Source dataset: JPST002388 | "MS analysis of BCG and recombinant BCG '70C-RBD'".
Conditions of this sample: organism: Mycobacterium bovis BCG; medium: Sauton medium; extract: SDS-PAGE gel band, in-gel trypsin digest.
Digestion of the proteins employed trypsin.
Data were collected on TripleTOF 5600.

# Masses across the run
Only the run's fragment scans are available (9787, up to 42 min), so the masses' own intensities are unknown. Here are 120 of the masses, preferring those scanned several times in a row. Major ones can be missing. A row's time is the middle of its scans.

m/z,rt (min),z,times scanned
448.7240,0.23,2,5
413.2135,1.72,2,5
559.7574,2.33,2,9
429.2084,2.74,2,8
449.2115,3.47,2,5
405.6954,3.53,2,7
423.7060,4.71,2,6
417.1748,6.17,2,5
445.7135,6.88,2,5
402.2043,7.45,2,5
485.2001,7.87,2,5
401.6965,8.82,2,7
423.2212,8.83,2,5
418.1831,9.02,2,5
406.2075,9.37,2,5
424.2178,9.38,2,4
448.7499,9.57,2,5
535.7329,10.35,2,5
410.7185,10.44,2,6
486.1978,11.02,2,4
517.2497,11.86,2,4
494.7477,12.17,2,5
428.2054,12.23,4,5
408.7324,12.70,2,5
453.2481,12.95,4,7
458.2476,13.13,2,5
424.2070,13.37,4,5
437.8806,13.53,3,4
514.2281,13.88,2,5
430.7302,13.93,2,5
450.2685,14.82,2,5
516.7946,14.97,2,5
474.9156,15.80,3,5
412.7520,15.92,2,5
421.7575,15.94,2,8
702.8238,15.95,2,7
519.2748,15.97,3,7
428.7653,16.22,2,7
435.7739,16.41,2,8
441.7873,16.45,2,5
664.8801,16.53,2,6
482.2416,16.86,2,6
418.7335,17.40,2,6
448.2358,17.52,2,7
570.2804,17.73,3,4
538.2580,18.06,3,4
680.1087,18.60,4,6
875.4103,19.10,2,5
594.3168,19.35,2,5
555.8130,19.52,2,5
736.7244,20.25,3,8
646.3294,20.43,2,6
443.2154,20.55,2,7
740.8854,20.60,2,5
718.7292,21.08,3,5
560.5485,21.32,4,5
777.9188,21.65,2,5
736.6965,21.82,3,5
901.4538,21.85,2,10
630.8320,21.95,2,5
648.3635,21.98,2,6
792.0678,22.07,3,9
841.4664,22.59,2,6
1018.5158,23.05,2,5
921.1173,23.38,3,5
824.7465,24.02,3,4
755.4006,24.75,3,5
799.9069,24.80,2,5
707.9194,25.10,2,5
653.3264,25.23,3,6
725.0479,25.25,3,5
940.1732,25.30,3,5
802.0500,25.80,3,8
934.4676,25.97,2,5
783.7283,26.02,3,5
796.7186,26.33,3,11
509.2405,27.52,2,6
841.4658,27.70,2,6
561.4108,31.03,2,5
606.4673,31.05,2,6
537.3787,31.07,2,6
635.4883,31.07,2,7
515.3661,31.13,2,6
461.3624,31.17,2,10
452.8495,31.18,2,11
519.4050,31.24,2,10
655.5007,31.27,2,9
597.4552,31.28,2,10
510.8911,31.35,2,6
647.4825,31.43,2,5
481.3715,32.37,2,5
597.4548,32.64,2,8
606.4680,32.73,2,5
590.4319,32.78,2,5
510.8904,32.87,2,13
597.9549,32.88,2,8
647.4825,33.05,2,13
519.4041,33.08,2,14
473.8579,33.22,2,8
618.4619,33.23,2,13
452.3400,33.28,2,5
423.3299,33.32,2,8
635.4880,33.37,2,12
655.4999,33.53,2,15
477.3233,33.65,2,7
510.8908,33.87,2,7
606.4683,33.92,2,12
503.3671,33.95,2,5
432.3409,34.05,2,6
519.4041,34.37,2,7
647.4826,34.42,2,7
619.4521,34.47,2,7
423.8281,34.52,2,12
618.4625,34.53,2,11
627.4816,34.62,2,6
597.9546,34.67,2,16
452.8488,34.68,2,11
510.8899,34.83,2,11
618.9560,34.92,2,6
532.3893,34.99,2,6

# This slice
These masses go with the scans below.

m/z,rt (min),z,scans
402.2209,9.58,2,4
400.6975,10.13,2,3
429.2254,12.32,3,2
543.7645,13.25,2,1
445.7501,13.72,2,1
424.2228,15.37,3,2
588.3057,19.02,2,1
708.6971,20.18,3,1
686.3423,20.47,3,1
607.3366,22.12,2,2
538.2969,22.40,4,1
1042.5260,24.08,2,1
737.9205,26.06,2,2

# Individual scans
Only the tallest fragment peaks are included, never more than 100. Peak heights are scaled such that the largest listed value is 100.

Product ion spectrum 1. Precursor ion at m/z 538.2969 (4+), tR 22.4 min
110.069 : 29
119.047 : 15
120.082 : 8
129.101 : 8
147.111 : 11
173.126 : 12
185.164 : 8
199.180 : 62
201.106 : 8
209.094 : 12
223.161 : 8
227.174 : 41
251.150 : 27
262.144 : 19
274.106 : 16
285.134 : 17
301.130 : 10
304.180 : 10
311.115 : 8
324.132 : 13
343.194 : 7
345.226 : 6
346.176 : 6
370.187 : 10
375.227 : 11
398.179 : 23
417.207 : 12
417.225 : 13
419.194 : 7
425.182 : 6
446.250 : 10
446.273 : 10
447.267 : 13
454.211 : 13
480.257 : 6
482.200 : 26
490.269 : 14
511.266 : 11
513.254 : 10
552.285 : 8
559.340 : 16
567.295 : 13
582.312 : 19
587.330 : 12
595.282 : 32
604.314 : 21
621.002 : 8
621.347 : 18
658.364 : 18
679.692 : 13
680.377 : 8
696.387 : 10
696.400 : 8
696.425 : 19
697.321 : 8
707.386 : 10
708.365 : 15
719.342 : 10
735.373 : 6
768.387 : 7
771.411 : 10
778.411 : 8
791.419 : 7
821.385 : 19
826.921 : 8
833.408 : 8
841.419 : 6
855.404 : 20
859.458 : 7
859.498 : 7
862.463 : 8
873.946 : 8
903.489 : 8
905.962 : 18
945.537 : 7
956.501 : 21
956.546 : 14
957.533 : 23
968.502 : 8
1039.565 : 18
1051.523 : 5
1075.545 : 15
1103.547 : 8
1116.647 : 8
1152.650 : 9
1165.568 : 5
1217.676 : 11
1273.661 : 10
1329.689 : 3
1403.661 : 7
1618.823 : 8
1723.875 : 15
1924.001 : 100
Annotation:
  147.111 y(1)+
  262.144 y(2)+
  375.227 y(3)+
  446.250 y(4)+
  559.340 y(5)+
  696.400 y(6)+
  859.458 y(7)+
  956.501 y(8)+
  1103.547 y(9)+
  552.285 y(9)++
  1329.689 y(11)+
  826.921 y(14)++
  1723.875 y(15)+
  862.463 y(15)++
  905.962 y(16)++
  604.314 y(16)+++
  1924.001 y(17)+
  679.692 y(18)+++
  227.174 b(2)+
  129.101 y(1)-H2O+
  841.419 y(7)-H2O+
  1039.565 y(9)-CH4SO+
  1152.650 y(10)-CH4SO+
  873.946 y(16)-CH4SO++
  1273.661 b(12)-H2O+
  199.180 a(2)+
  274.106 internal SAD
  324.132 internal DAH
  398.179 internal PYH
  511.266 internal HLLM[+15.9949]
  110.069 imm(H)
Putative peptide: LLISADAHLLM[+15.9949]PYHIAIDK (0.99)

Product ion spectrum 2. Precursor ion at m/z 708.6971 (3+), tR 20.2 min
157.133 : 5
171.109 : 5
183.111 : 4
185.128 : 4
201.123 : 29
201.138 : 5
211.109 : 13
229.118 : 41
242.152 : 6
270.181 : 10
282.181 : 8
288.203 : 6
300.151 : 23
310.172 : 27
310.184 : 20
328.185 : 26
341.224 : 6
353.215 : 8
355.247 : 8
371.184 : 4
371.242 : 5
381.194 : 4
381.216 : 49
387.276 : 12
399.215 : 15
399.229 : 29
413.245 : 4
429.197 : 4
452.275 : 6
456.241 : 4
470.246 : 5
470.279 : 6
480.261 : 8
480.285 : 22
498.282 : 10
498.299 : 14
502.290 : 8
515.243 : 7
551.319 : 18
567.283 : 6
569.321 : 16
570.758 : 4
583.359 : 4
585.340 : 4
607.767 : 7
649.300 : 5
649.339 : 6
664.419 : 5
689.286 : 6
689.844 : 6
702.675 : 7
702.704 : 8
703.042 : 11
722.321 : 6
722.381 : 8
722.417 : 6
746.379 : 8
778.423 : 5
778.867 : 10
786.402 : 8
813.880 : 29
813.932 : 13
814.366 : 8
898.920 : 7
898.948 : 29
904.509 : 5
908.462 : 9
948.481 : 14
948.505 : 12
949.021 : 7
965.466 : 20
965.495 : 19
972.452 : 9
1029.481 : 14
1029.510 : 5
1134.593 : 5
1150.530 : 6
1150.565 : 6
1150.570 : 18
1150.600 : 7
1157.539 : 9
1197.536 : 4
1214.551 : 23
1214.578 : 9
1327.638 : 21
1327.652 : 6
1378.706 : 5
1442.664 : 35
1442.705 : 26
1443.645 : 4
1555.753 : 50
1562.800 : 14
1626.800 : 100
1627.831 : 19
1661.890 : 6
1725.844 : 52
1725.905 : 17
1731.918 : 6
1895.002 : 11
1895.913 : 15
Annotation:
  288.203 y(2)+
  387.276 y(3)+
  502.290 y(4)+
  649.339 y(5)+
  786.402 y(6)+
  972.452 y(8)+
  1029.481 y(9)+
  515.243 y(9)++
  1157.539 y(10)+
  1214.551 y(11)+
  607.767 y(11)++
  1327.638 y(12)+
  1442.664 y(13)+
  1555.753 y(14)+
  1626.800 y(15)+
  813.880 y(15)++
  1725.844 y(16)+
  898.948 y(17)++
  1895.913 y(18)+
  948.481 y(18)++
  229.118 b(2)+
  328.185 b(3)+
  399.229 b(4)+
  498.299 b(5)+
  569.321 b(6)+
  585.340 y(5)-CH4SO+
  722.381 y(6)-CH4SO+
  908.462 y(8)-CH4SO+
  965.466 y(9)-CH4SO+
  570.758 y(10)-NH3++
  1150.565 y(11)-CH4SO+
  1197.536 y(11)-NH3+
  1562.800 y(15)-CH4SO+
  211.109 b(2)-H2O+
  310.172 b(3)-H2O+
  381.216 b(4)-H2O+
  480.285 b(5)-H2O+
  551.319 b(6)-H2O+
  664.419 b(7)-H2O+
  1134.593 b(12)-H2O+
  201.123 a(2)+
  702.704 prec-H2O+++
  703.042 prec-NH3+++
  157.133 internal AI-CO
  171.109 internal VA
  185.128 internal AI
  242.152 internal AVA
  270.181 internal VVA
  300.151 internal AID
  1443.645 y(13)+ isotope
Putative peptide: EVVAVAIDLGQGGEHM[+15.9949]DVIR (0.99)

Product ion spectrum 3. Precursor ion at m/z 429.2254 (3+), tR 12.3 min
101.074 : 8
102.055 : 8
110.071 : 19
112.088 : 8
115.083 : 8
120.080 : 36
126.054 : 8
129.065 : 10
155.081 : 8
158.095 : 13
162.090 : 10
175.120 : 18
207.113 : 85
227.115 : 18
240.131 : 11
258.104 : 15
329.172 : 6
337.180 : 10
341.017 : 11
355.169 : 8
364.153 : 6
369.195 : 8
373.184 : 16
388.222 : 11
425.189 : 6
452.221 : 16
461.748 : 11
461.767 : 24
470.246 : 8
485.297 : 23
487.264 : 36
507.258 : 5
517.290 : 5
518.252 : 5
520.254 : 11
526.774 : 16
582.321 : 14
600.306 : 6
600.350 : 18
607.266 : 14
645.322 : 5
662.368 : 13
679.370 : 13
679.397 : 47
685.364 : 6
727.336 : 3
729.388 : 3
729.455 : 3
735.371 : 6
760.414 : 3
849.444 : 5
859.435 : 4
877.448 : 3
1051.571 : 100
Annotation:
  175.120 y(1)+
  388.222 y(4)+
  485.297 y(5)+
  582.321 y(6)+
  679.397 y(7)+
  461.767 y(9)++
  1051.571 y(10)+
  364.153 b(3)+
  607.266 b(5)+
  158.095 y(1)-NH3+
  662.368 y(7)-NH3+
  517.290 y(10)-H2O++
  207.113 a(2)+
  355.169 internal ESR-H2O
  373.184 internal ESR
  520.254 internal FESR
  102.055 imm(E)
  112.088 imm(R-NH3)
  120.080 imm(F)
Putative peptide: SFESRPPPAAAR (0.99)

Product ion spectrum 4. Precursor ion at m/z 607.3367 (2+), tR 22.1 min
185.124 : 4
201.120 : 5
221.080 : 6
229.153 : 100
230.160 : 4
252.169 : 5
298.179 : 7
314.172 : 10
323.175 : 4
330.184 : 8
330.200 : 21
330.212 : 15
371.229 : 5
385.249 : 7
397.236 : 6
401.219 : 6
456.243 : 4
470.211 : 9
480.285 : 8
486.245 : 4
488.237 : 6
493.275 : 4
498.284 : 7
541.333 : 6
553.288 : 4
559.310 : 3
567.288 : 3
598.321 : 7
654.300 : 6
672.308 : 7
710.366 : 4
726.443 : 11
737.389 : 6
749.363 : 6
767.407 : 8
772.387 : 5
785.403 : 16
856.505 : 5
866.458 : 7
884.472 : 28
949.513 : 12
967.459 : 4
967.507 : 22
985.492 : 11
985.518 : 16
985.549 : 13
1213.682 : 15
Annotation:
  229.153 y(2)+
  330.200 y(3)+
  726.443 y(7)+
  185.124 b(2)+
  314.172 b(3)+
  488.237 b(5)+
  672.308 b(7)+
  785.403 b(8)+
  884.472 b(9)+
  985.518 b(10)+
  470.211 b(5)-H2O+
  567.288 b(6)-H2O+
  654.300 b(7)-H2O+
  767.407 b(8)-H2O+
  866.458 b(9)-H2O+
  967.507 b(10)-H2O+
  598.321 prec-H2O++
  1213.682 prec+
  201.120 internal SI
  298.179 internal PSI
  498.284 internal PSIVT
  230.160 y(2)+ isotope
Putative peptide: LAESSPSIVTPL (0.99)

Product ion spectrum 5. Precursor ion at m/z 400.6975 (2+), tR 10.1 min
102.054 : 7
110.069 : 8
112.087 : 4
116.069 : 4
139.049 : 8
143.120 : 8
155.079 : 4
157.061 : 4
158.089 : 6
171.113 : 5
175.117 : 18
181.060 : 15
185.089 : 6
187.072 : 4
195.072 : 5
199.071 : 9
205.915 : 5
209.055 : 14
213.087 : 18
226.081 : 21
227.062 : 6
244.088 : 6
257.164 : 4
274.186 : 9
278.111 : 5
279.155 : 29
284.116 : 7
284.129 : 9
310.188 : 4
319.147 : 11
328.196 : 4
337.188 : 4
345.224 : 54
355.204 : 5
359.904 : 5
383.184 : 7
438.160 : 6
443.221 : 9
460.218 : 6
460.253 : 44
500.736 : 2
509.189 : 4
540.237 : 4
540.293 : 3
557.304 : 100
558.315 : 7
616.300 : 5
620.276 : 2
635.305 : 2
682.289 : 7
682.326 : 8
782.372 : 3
Annotation:
  175.117 y(1)+
  274.186 y(2)+
  345.224 y(3)+
  460.253 y(4)+
  557.304 y(5)+
  279.155 y(5)++
  244.088 b(2)+
  158.089 y(1)-NH3+
  257.164 y(2)-NH3+
  328.196 y(3)-NH3+
  443.221 y(4)-NH3+
  226.081 b(2)-H2O+
  227.062 b(2)-NH3+
  438.160 b(4)-H2O+
  509.189 b(5)-H2O+
  102.054 a(1)+
  143.120 internal AV-CO
  171.113 internal AV
  185.089 internal PD-CO
  187.072 internal DA
  213.087 internal PD
  112.087 imm(R-NH3)
  558.315 y(5)+ isotope
Putative peptide: ENPDAVR (0.99)

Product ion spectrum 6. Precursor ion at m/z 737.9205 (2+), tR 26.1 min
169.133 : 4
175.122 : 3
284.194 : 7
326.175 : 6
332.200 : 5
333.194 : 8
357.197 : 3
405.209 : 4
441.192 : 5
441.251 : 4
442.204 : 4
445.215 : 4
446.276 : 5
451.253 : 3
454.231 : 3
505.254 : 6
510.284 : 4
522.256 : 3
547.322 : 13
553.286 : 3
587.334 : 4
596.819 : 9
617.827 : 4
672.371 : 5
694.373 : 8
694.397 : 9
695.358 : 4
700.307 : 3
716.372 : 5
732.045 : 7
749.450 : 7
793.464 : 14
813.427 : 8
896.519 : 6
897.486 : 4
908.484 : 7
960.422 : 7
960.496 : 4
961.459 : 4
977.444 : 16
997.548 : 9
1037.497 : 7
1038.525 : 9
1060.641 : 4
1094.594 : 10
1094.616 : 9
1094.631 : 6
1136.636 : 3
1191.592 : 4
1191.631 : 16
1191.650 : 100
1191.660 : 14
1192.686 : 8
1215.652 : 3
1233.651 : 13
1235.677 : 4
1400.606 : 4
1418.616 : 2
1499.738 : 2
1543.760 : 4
Annotation:
  175.122 y(1)+
  749.450 y(7)+
  896.519 y(8)+
  997.548 y(9)+
  1094.594 y(10)+
  1191.650 y(11)+
  284.194 b(3)+
  813.427 b(8)+
  587.334 y(11)-H2O++
Putative peptide: GLLPPTFSLVGFAR (0.80)

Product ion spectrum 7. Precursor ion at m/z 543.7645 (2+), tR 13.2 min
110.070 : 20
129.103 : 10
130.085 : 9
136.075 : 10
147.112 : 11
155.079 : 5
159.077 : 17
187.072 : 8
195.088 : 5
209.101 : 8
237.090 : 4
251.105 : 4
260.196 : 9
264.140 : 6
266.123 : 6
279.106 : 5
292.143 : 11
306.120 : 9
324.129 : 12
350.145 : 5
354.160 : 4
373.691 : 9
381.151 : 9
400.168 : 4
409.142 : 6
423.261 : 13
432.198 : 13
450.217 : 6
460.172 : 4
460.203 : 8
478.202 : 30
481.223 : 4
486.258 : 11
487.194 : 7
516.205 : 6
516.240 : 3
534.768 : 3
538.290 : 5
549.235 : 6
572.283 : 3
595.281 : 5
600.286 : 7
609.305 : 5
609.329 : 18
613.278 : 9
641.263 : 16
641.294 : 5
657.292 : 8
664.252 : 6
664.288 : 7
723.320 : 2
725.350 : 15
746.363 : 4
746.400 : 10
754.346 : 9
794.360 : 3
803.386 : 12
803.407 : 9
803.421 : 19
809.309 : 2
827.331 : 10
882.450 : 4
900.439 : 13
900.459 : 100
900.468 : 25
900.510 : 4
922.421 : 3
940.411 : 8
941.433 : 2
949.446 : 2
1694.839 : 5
Annotation:
  147.112 y(1)+
  260.196 y(2)+
  423.261 y(3)+
  538.290 y(4)+
  609.329 y(5)+
  746.400 y(6)+
  373.691 y(6)++
  803.407 y(7)+
  900.459 y(8)+
  486.258 y(9)++
  187.072 b(2)+
  478.202 b(5)+
  549.235 b(6)+
  664.252 b(7)+
  827.331 b(8)+
  940.411 b(9)+
  129.103 y(1)-H2O+
  130.085 y(1)-NH3+
  882.450 y(8)-H2O+
  266.123 b(3)-H2O+
  460.203 b(5)-H2O+
  809.309 b(8)-H2O+
  922.421 b(9)-H2O+
  159.077 a(2)+
  534.768 prec-H2O++
  155.079 internal PG
  195.088 internal GH
  209.101 internal HA
  292.143 internal PGH
  324.129 internal HAD
  381.151 internal GHAD
  487.194 internal HADY
  641.263 internal PGHADY
  110.070 imm(H)
  136.075 imm(Y)
Putative peptide: DAPGHADYIK (0.99)

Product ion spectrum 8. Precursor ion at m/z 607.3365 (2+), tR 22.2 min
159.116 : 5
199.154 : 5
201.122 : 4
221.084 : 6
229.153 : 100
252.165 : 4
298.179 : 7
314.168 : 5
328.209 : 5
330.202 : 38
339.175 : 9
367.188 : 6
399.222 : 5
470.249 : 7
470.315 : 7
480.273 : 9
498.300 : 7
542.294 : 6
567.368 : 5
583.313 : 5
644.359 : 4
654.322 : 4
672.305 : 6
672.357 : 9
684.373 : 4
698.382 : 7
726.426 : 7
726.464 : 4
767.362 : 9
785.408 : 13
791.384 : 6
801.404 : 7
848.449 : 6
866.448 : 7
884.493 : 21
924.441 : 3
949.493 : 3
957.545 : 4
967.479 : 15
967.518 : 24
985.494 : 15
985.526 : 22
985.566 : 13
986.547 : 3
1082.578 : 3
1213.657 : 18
The same precursor as scan 4 and at about the same time. Shared peaks include that scan's b(3)+, b(7)+, b(8)+, b(9)+, b(10)+, y(2)+, y(3)+ and y(7)+.
Annotation:
  229.153 y(2)+
  330.202 y(3)+
  726.426 y(7)+
  314.168 b(3)+
  672.305 b(7)+
  785.408 b(8)+
  884.493 b(9)+
  985.526 b(10)+
  1082.578 b(11)+
  654.322 b(7)-H2O+
  866.448 b(9)-H2O+
  967.518 b(10)-H2O+
  1213.657 prec+
  201.122 internal SI
  298.179 internal PSI
Putative peptide: LAESSPSIVTPL (0.99)

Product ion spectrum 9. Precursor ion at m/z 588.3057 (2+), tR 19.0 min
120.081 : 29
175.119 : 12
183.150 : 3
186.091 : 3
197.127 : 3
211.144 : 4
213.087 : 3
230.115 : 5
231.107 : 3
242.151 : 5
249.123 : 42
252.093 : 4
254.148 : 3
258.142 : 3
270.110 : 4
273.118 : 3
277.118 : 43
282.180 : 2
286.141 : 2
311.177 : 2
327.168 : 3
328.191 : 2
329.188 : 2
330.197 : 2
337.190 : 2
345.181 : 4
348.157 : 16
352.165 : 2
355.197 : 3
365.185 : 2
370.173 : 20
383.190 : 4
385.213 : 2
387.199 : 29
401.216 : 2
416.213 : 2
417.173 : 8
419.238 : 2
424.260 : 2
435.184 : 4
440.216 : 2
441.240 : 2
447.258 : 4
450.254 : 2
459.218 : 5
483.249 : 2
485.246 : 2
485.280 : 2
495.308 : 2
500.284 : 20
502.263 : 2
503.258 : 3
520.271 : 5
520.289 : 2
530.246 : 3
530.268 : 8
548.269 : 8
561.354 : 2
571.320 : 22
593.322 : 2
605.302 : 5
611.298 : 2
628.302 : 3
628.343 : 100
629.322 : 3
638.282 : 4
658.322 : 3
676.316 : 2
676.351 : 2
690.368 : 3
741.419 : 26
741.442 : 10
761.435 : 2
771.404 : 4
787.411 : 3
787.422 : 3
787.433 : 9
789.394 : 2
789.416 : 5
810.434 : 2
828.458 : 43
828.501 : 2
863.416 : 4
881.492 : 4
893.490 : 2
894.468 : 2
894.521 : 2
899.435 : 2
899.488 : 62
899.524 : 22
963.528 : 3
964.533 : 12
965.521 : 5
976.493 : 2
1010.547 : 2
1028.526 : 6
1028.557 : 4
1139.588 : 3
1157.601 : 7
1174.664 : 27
Annotation:
  175.119 y(1)+
  387.199 y(3)+
  500.284 y(4)+
  571.320 y(5)+
  628.343 y(6)+
  741.419 y(7)+
  828.458 y(8)+
  899.488 y(9)+
  450.254 y(9)++
  1028.526 y(10)+
  277.118 b(2)+
  348.157 b(3)+
  435.184 b(4)+
  548.269 b(5)+
  605.302 b(6)+
  676.316 b(7)+
  789.416 b(8)+
  273.118 y(2)-NH3+
  370.173 y(3)-NH3+
  483.249 y(4)-NH3+
  810.434 y(8)-H2O+
  881.492 y(9)-H2O+
  441.240 y(9)-H2O++
  1010.547 y(10)-H2O+
  417.173 b(4)-H2O+
  530.268 b(5)-H2O+
  658.322 b(7)-H2O+
  771.404 b(8)-H2O+
  249.123 a(2)+
  520.271 a(5)+
  183.150 internal LP-CO
  211.144 internal LP
  213.087 internal PD
  242.151 internal LGA
  258.142 internal SLG
  282.180 internal ALP
  329.188 internal ASLG
  120.081 imm(F)
Putative peptide: FEASLGALPDR (0.99)

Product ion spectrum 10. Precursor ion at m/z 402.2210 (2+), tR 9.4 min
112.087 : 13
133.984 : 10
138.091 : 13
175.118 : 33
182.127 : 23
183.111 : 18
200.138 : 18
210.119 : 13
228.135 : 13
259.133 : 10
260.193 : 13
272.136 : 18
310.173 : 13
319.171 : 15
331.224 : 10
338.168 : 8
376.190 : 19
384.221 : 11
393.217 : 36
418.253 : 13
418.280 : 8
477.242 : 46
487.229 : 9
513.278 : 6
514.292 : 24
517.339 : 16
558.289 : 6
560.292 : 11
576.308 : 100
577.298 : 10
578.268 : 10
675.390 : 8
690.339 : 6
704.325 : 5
Annotation:
  175.118 y(1)+
  319.171 y(3)+
  376.190 y(4)+
  477.242 y(5)+
  576.308 y(6)+
  675.390 y(7)+
  228.135 b(2)+
  558.289 y(6)-H2O+
  210.119 b(2)-H2O+
  310.173 b(3)-NH3+
  200.138 a(2)+
  393.217 prec-H2O++
  112.087 imm(R-NH3)
Putative peptide: QVVTGSGR (0.99)

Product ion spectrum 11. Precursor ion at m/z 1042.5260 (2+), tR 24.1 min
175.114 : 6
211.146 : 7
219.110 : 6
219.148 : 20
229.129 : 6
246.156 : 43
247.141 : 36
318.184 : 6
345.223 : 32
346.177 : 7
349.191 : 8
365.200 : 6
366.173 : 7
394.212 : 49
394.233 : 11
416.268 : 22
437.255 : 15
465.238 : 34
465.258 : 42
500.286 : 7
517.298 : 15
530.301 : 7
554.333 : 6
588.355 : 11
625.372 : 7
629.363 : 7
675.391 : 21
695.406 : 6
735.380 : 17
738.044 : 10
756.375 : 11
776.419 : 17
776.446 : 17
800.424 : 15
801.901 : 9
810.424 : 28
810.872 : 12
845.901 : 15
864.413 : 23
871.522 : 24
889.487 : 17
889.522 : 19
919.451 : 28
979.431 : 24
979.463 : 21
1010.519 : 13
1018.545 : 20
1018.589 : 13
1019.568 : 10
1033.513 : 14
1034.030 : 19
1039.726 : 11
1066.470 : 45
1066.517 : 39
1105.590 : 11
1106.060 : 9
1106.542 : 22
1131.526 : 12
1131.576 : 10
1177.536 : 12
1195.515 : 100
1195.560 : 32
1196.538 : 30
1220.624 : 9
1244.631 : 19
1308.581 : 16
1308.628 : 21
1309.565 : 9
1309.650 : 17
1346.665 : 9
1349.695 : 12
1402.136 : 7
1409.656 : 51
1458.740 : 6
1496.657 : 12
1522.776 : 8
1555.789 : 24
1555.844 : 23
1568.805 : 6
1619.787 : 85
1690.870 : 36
Annotation:
  175.114 y(1)+
  246.156 y(2)+
  345.223 y(3)+
  416.268 y(4)+
  517.298 y(5)+
  588.355 y(6)+
  735.380 y(7)+
  864.413 y(8)+
  979.463 y(9)+
  1066.470 y(10)+
  1195.515 y(11)+
  1308.628 y(12)+
  1409.656 y(13)+
  1522.776 y(14)+
  1619.787 y(15)+
  810.424 y(15)++
  1690.870 y(16)+
  845.901 y(16)++
  919.451 y(17)++
  247.141 b(2)+
  394.212 b(3)+
  465.258 b(4)+
  675.391 b(6)+
  776.446 b(7)+
  889.522 b(8)+
  1018.545 b(9)+
  1105.590 b(10)+
  1220.624 b(11)+
  1349.695 b(12)+
  1496.657 b(13)+
  500.286 y(5)-NH3+
  800.424 y(8)-CH4SO+
  1131.526 y(11)-CH4SO+
  1177.536 y(11)-H2O+
  1458.740 y(14)-CH4SO+
  1555.789 y(15)-CH4SO+
  801.901 y(15)-NH3++
  229.129 b(2)-H2O+
  871.522 b(8)-H2O+
  219.148 a(2)+
  437.255 a(4)+
  1010.519 prec-CH4SO++
  1033.513 prec-H2O++
  1034.030 prec-NH3++
  211.146 internal PL
  219.110 internal FA
  318.184 internal VFA
  1309.650 y(12)+ isotope
Putative peptide: FVFAPLTIESDEM[+15.9949]ATAVAR (0.99)

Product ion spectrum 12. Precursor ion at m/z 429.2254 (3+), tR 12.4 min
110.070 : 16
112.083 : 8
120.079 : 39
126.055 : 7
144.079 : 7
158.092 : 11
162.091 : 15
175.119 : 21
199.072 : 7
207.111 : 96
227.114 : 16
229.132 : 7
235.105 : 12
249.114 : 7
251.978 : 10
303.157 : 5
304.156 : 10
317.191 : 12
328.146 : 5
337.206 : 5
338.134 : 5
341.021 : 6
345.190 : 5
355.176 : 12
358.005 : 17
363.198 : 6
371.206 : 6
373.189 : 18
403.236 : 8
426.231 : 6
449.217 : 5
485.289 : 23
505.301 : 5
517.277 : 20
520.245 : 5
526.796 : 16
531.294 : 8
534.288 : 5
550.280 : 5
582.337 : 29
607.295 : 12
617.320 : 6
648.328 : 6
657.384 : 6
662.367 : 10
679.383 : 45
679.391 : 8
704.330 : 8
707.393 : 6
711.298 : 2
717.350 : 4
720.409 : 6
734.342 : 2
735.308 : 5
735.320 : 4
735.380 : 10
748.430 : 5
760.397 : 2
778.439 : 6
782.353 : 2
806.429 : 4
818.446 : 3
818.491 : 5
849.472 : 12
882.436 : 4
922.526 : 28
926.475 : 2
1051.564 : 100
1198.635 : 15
Same precursor as scan 3 and at about the same time. Shared peaks include that scan's y(1)+, y(5)+, y(7)+ and y(10)+.
Annotation:
  175.119 y(1)+
  317.191 y(3)+
  485.289 y(5)+
  582.337 y(6)+
  679.391 y(7)+
  922.526 y(9)+
  1051.564 y(10)+
  1198.635 y(11)+
  235.105 b(2)+
  607.295 b(5)+
  304.156 b(5)++
  704.330 b(6)+
  158.092 y(1)-NH3+
  229.132 y(2)-NH3+
  371.206 y(4)-NH3+
  662.367 y(7)-NH3+
  818.446 y(8)-NH3+
  517.277 y(10)-H2O++
  207.111 a(2)+
  355.176 internal ESR-H2O
  363.198 internal PPPA
  373.189 internal ESR
  520.245 internal FESR
  120.079 imm(F)
Putative peptide: SFESRPPPAAAR (0.99)

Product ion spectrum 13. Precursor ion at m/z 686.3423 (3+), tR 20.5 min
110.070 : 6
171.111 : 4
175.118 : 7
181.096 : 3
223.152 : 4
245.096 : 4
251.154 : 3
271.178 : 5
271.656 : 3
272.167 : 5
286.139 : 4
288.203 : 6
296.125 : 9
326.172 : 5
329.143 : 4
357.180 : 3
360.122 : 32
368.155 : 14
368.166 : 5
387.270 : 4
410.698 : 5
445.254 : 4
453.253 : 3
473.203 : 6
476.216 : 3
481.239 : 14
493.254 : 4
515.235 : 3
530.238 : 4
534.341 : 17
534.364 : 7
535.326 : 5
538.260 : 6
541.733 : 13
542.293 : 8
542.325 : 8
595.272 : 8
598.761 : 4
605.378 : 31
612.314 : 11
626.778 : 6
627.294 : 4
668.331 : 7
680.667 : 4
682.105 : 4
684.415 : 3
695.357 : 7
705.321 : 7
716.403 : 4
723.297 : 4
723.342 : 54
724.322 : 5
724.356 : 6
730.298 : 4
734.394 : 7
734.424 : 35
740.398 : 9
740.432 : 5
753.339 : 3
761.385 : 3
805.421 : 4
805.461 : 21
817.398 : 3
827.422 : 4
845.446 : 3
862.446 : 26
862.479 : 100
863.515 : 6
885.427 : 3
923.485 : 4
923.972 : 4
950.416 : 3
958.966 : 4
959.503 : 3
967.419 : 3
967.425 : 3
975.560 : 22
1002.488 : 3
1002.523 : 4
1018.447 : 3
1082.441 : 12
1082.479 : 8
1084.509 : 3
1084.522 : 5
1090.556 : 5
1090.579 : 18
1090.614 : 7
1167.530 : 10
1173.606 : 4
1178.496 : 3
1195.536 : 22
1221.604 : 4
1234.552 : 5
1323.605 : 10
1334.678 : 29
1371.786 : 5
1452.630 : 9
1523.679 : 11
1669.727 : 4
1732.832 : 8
Annotation:
  175.118 y(1)+
  288.203 y(2)+
  387.270 y(3)+
  534.341 y(4)+
  605.378 y(5)+
  734.424 y(6)+
  805.461 y(7)+
  862.479 y(8)+
  975.560 y(9)+
  1090.579 y(10)+
  1334.678 y(12)+
  845.446 y(16)++
  368.155 b(3)+
  481.239 b(4)+
  538.260 b(5)+
  595.272 b(6)+
  723.342 b(7)+
  410.698 b(8)++
  967.425 b(9)+
  1082.441 b(10)+
  541.733 b(10)++
  1195.536 b(11)+
  626.778 b(12)++
  1323.605 b(13)+
  1452.630 b(14)+
  1523.679 b(15)+
  885.427 b(17)++
  271.178 y(2)-NH3+
  716.403 y(6)-H2O+
  705.321 b(7)-H2O+
  950.416 b(9)-NH3+
  1018.447 b(10)-CH4SO+
  1178.496 b(11)-NH3+
  1234.552 b(12)-H2O+
  753.339 b(15)-H2O++
  1167.530 a(11)+
  680.667 prec-NH3+++
  171.111 internal IG
  223.152 internal HI-CO
  245.096 internal PM[+15.9949]
  251.154 internal HI
  286.139 internal DLG
  329.143 internal GAEA
  357.180 internal DLGA
  360.122 internal PM[+15.9949]D
  473.203 internal PM[+15.9949]DL
  110.070 imm(H)
  724.356 b(7)+ isotope
Putative peptide: TEHIGGQPM[+15.9949]DLGAEAFVLR (0.99)

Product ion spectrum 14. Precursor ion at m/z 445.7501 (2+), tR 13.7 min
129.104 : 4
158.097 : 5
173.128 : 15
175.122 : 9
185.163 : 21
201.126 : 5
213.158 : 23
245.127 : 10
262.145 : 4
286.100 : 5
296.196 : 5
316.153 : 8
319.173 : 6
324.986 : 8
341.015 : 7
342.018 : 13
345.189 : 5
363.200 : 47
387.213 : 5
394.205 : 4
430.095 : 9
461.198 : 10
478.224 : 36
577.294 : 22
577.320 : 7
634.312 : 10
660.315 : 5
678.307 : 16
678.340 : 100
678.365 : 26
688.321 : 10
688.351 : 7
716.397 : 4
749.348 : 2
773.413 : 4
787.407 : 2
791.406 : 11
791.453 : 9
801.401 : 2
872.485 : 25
Annotation:
  175.122 y(1)+
  262.145 y(2)+
  363.200 y(3)+
  478.224 y(4)+
  577.294 y(5)+
  678.340 y(6)+
  791.406 y(7)+
  213.158 b(2)+
  716.397 b(7)+
  158.097 y(1)-NH3+
  245.127 y(2)-NH3+
  345.189 y(3)-H2O+
  461.198 y(4)-NH3+
  660.315 y(6)-H2O+
  773.413 y(7)-H2O+
  387.213 y(7)-H2O++
  296.196 b(3)-H2O+
  185.163 a(2)+
  173.128 internal TV-CO
  201.126 internal TV
  316.153 internal TVD
Putative peptide: VLTVDTSR (0.99)

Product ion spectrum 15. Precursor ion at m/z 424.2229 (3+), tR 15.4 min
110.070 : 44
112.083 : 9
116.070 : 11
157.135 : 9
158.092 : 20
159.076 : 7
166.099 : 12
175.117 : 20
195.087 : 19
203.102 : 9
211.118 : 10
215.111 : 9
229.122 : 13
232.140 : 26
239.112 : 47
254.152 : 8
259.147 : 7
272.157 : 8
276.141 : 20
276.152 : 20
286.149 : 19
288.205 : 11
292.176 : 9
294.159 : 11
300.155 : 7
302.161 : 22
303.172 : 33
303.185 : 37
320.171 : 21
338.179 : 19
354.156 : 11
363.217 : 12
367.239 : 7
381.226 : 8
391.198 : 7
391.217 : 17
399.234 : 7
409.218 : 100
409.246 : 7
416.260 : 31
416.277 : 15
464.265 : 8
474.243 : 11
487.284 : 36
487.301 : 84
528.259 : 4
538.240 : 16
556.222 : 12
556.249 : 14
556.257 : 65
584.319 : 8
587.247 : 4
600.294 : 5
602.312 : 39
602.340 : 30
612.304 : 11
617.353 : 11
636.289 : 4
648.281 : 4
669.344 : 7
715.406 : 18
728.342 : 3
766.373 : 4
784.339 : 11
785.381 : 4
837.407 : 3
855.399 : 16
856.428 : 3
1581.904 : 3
Annotation:
  175.117 y(1)+
  232.140 y(2)+
  303.172 y(3)+
  416.260 y(4)+
  487.301 y(5)+
  602.312 y(6)+
  715.406 y(7)+
  239.112 b(2)+
  338.179 b(3)+
  409.218 b(4)+
  556.257 b(5)+
  669.344 b(6)+
  784.339 b(7)+
  855.399 b(8)+
  158.092 y(1)-NH3+
  215.111 y(2)-NH3+
  286.149 y(3)-NH3+
  399.234 y(4)-NH3+
  584.319 y(6)-H2O+
  320.171 b(3)-H2O+
  391.217 b(4)-H2O+
  538.240 b(5)-H2O+
  766.373 b(7)-H2O+
  837.407 b(8)-H2O+
  211.118 a(2)+
  381.226 a(4)+
  528.259 a(5)+
  254.152 internal TVA-H2O
  272.157 internal TVA
  300.155 internal IDA
  110.070 imm(H)
Putative peptide: HTVAM[+15.9949]IDAIAGR (0.99)

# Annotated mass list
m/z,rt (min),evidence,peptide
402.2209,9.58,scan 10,QVVTGSGR
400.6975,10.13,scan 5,ENPDAVR
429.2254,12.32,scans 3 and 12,SFESRPPPAAAR
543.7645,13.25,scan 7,DAPGHADYIK
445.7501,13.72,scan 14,VLTVDTSR
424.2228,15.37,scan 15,HTVAM[+15.9949]IDAIAGR
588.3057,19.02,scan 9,FEASLGALPDR
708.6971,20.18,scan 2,EVVAVAIDLGQGGEHM[+15.9949]DVIR
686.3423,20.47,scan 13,TEHIGGQPM[+15.9949]DLGAEAFVLR
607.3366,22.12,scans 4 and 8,LAESSPSIVTPL
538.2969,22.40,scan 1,LLISADAHLLM[+15.9949]PYHIAIDK
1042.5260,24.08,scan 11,FVFAPLTIESDEM[+15.9949]ATAVAR
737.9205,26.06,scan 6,GLLPPTFSLVGFAR (uncertain)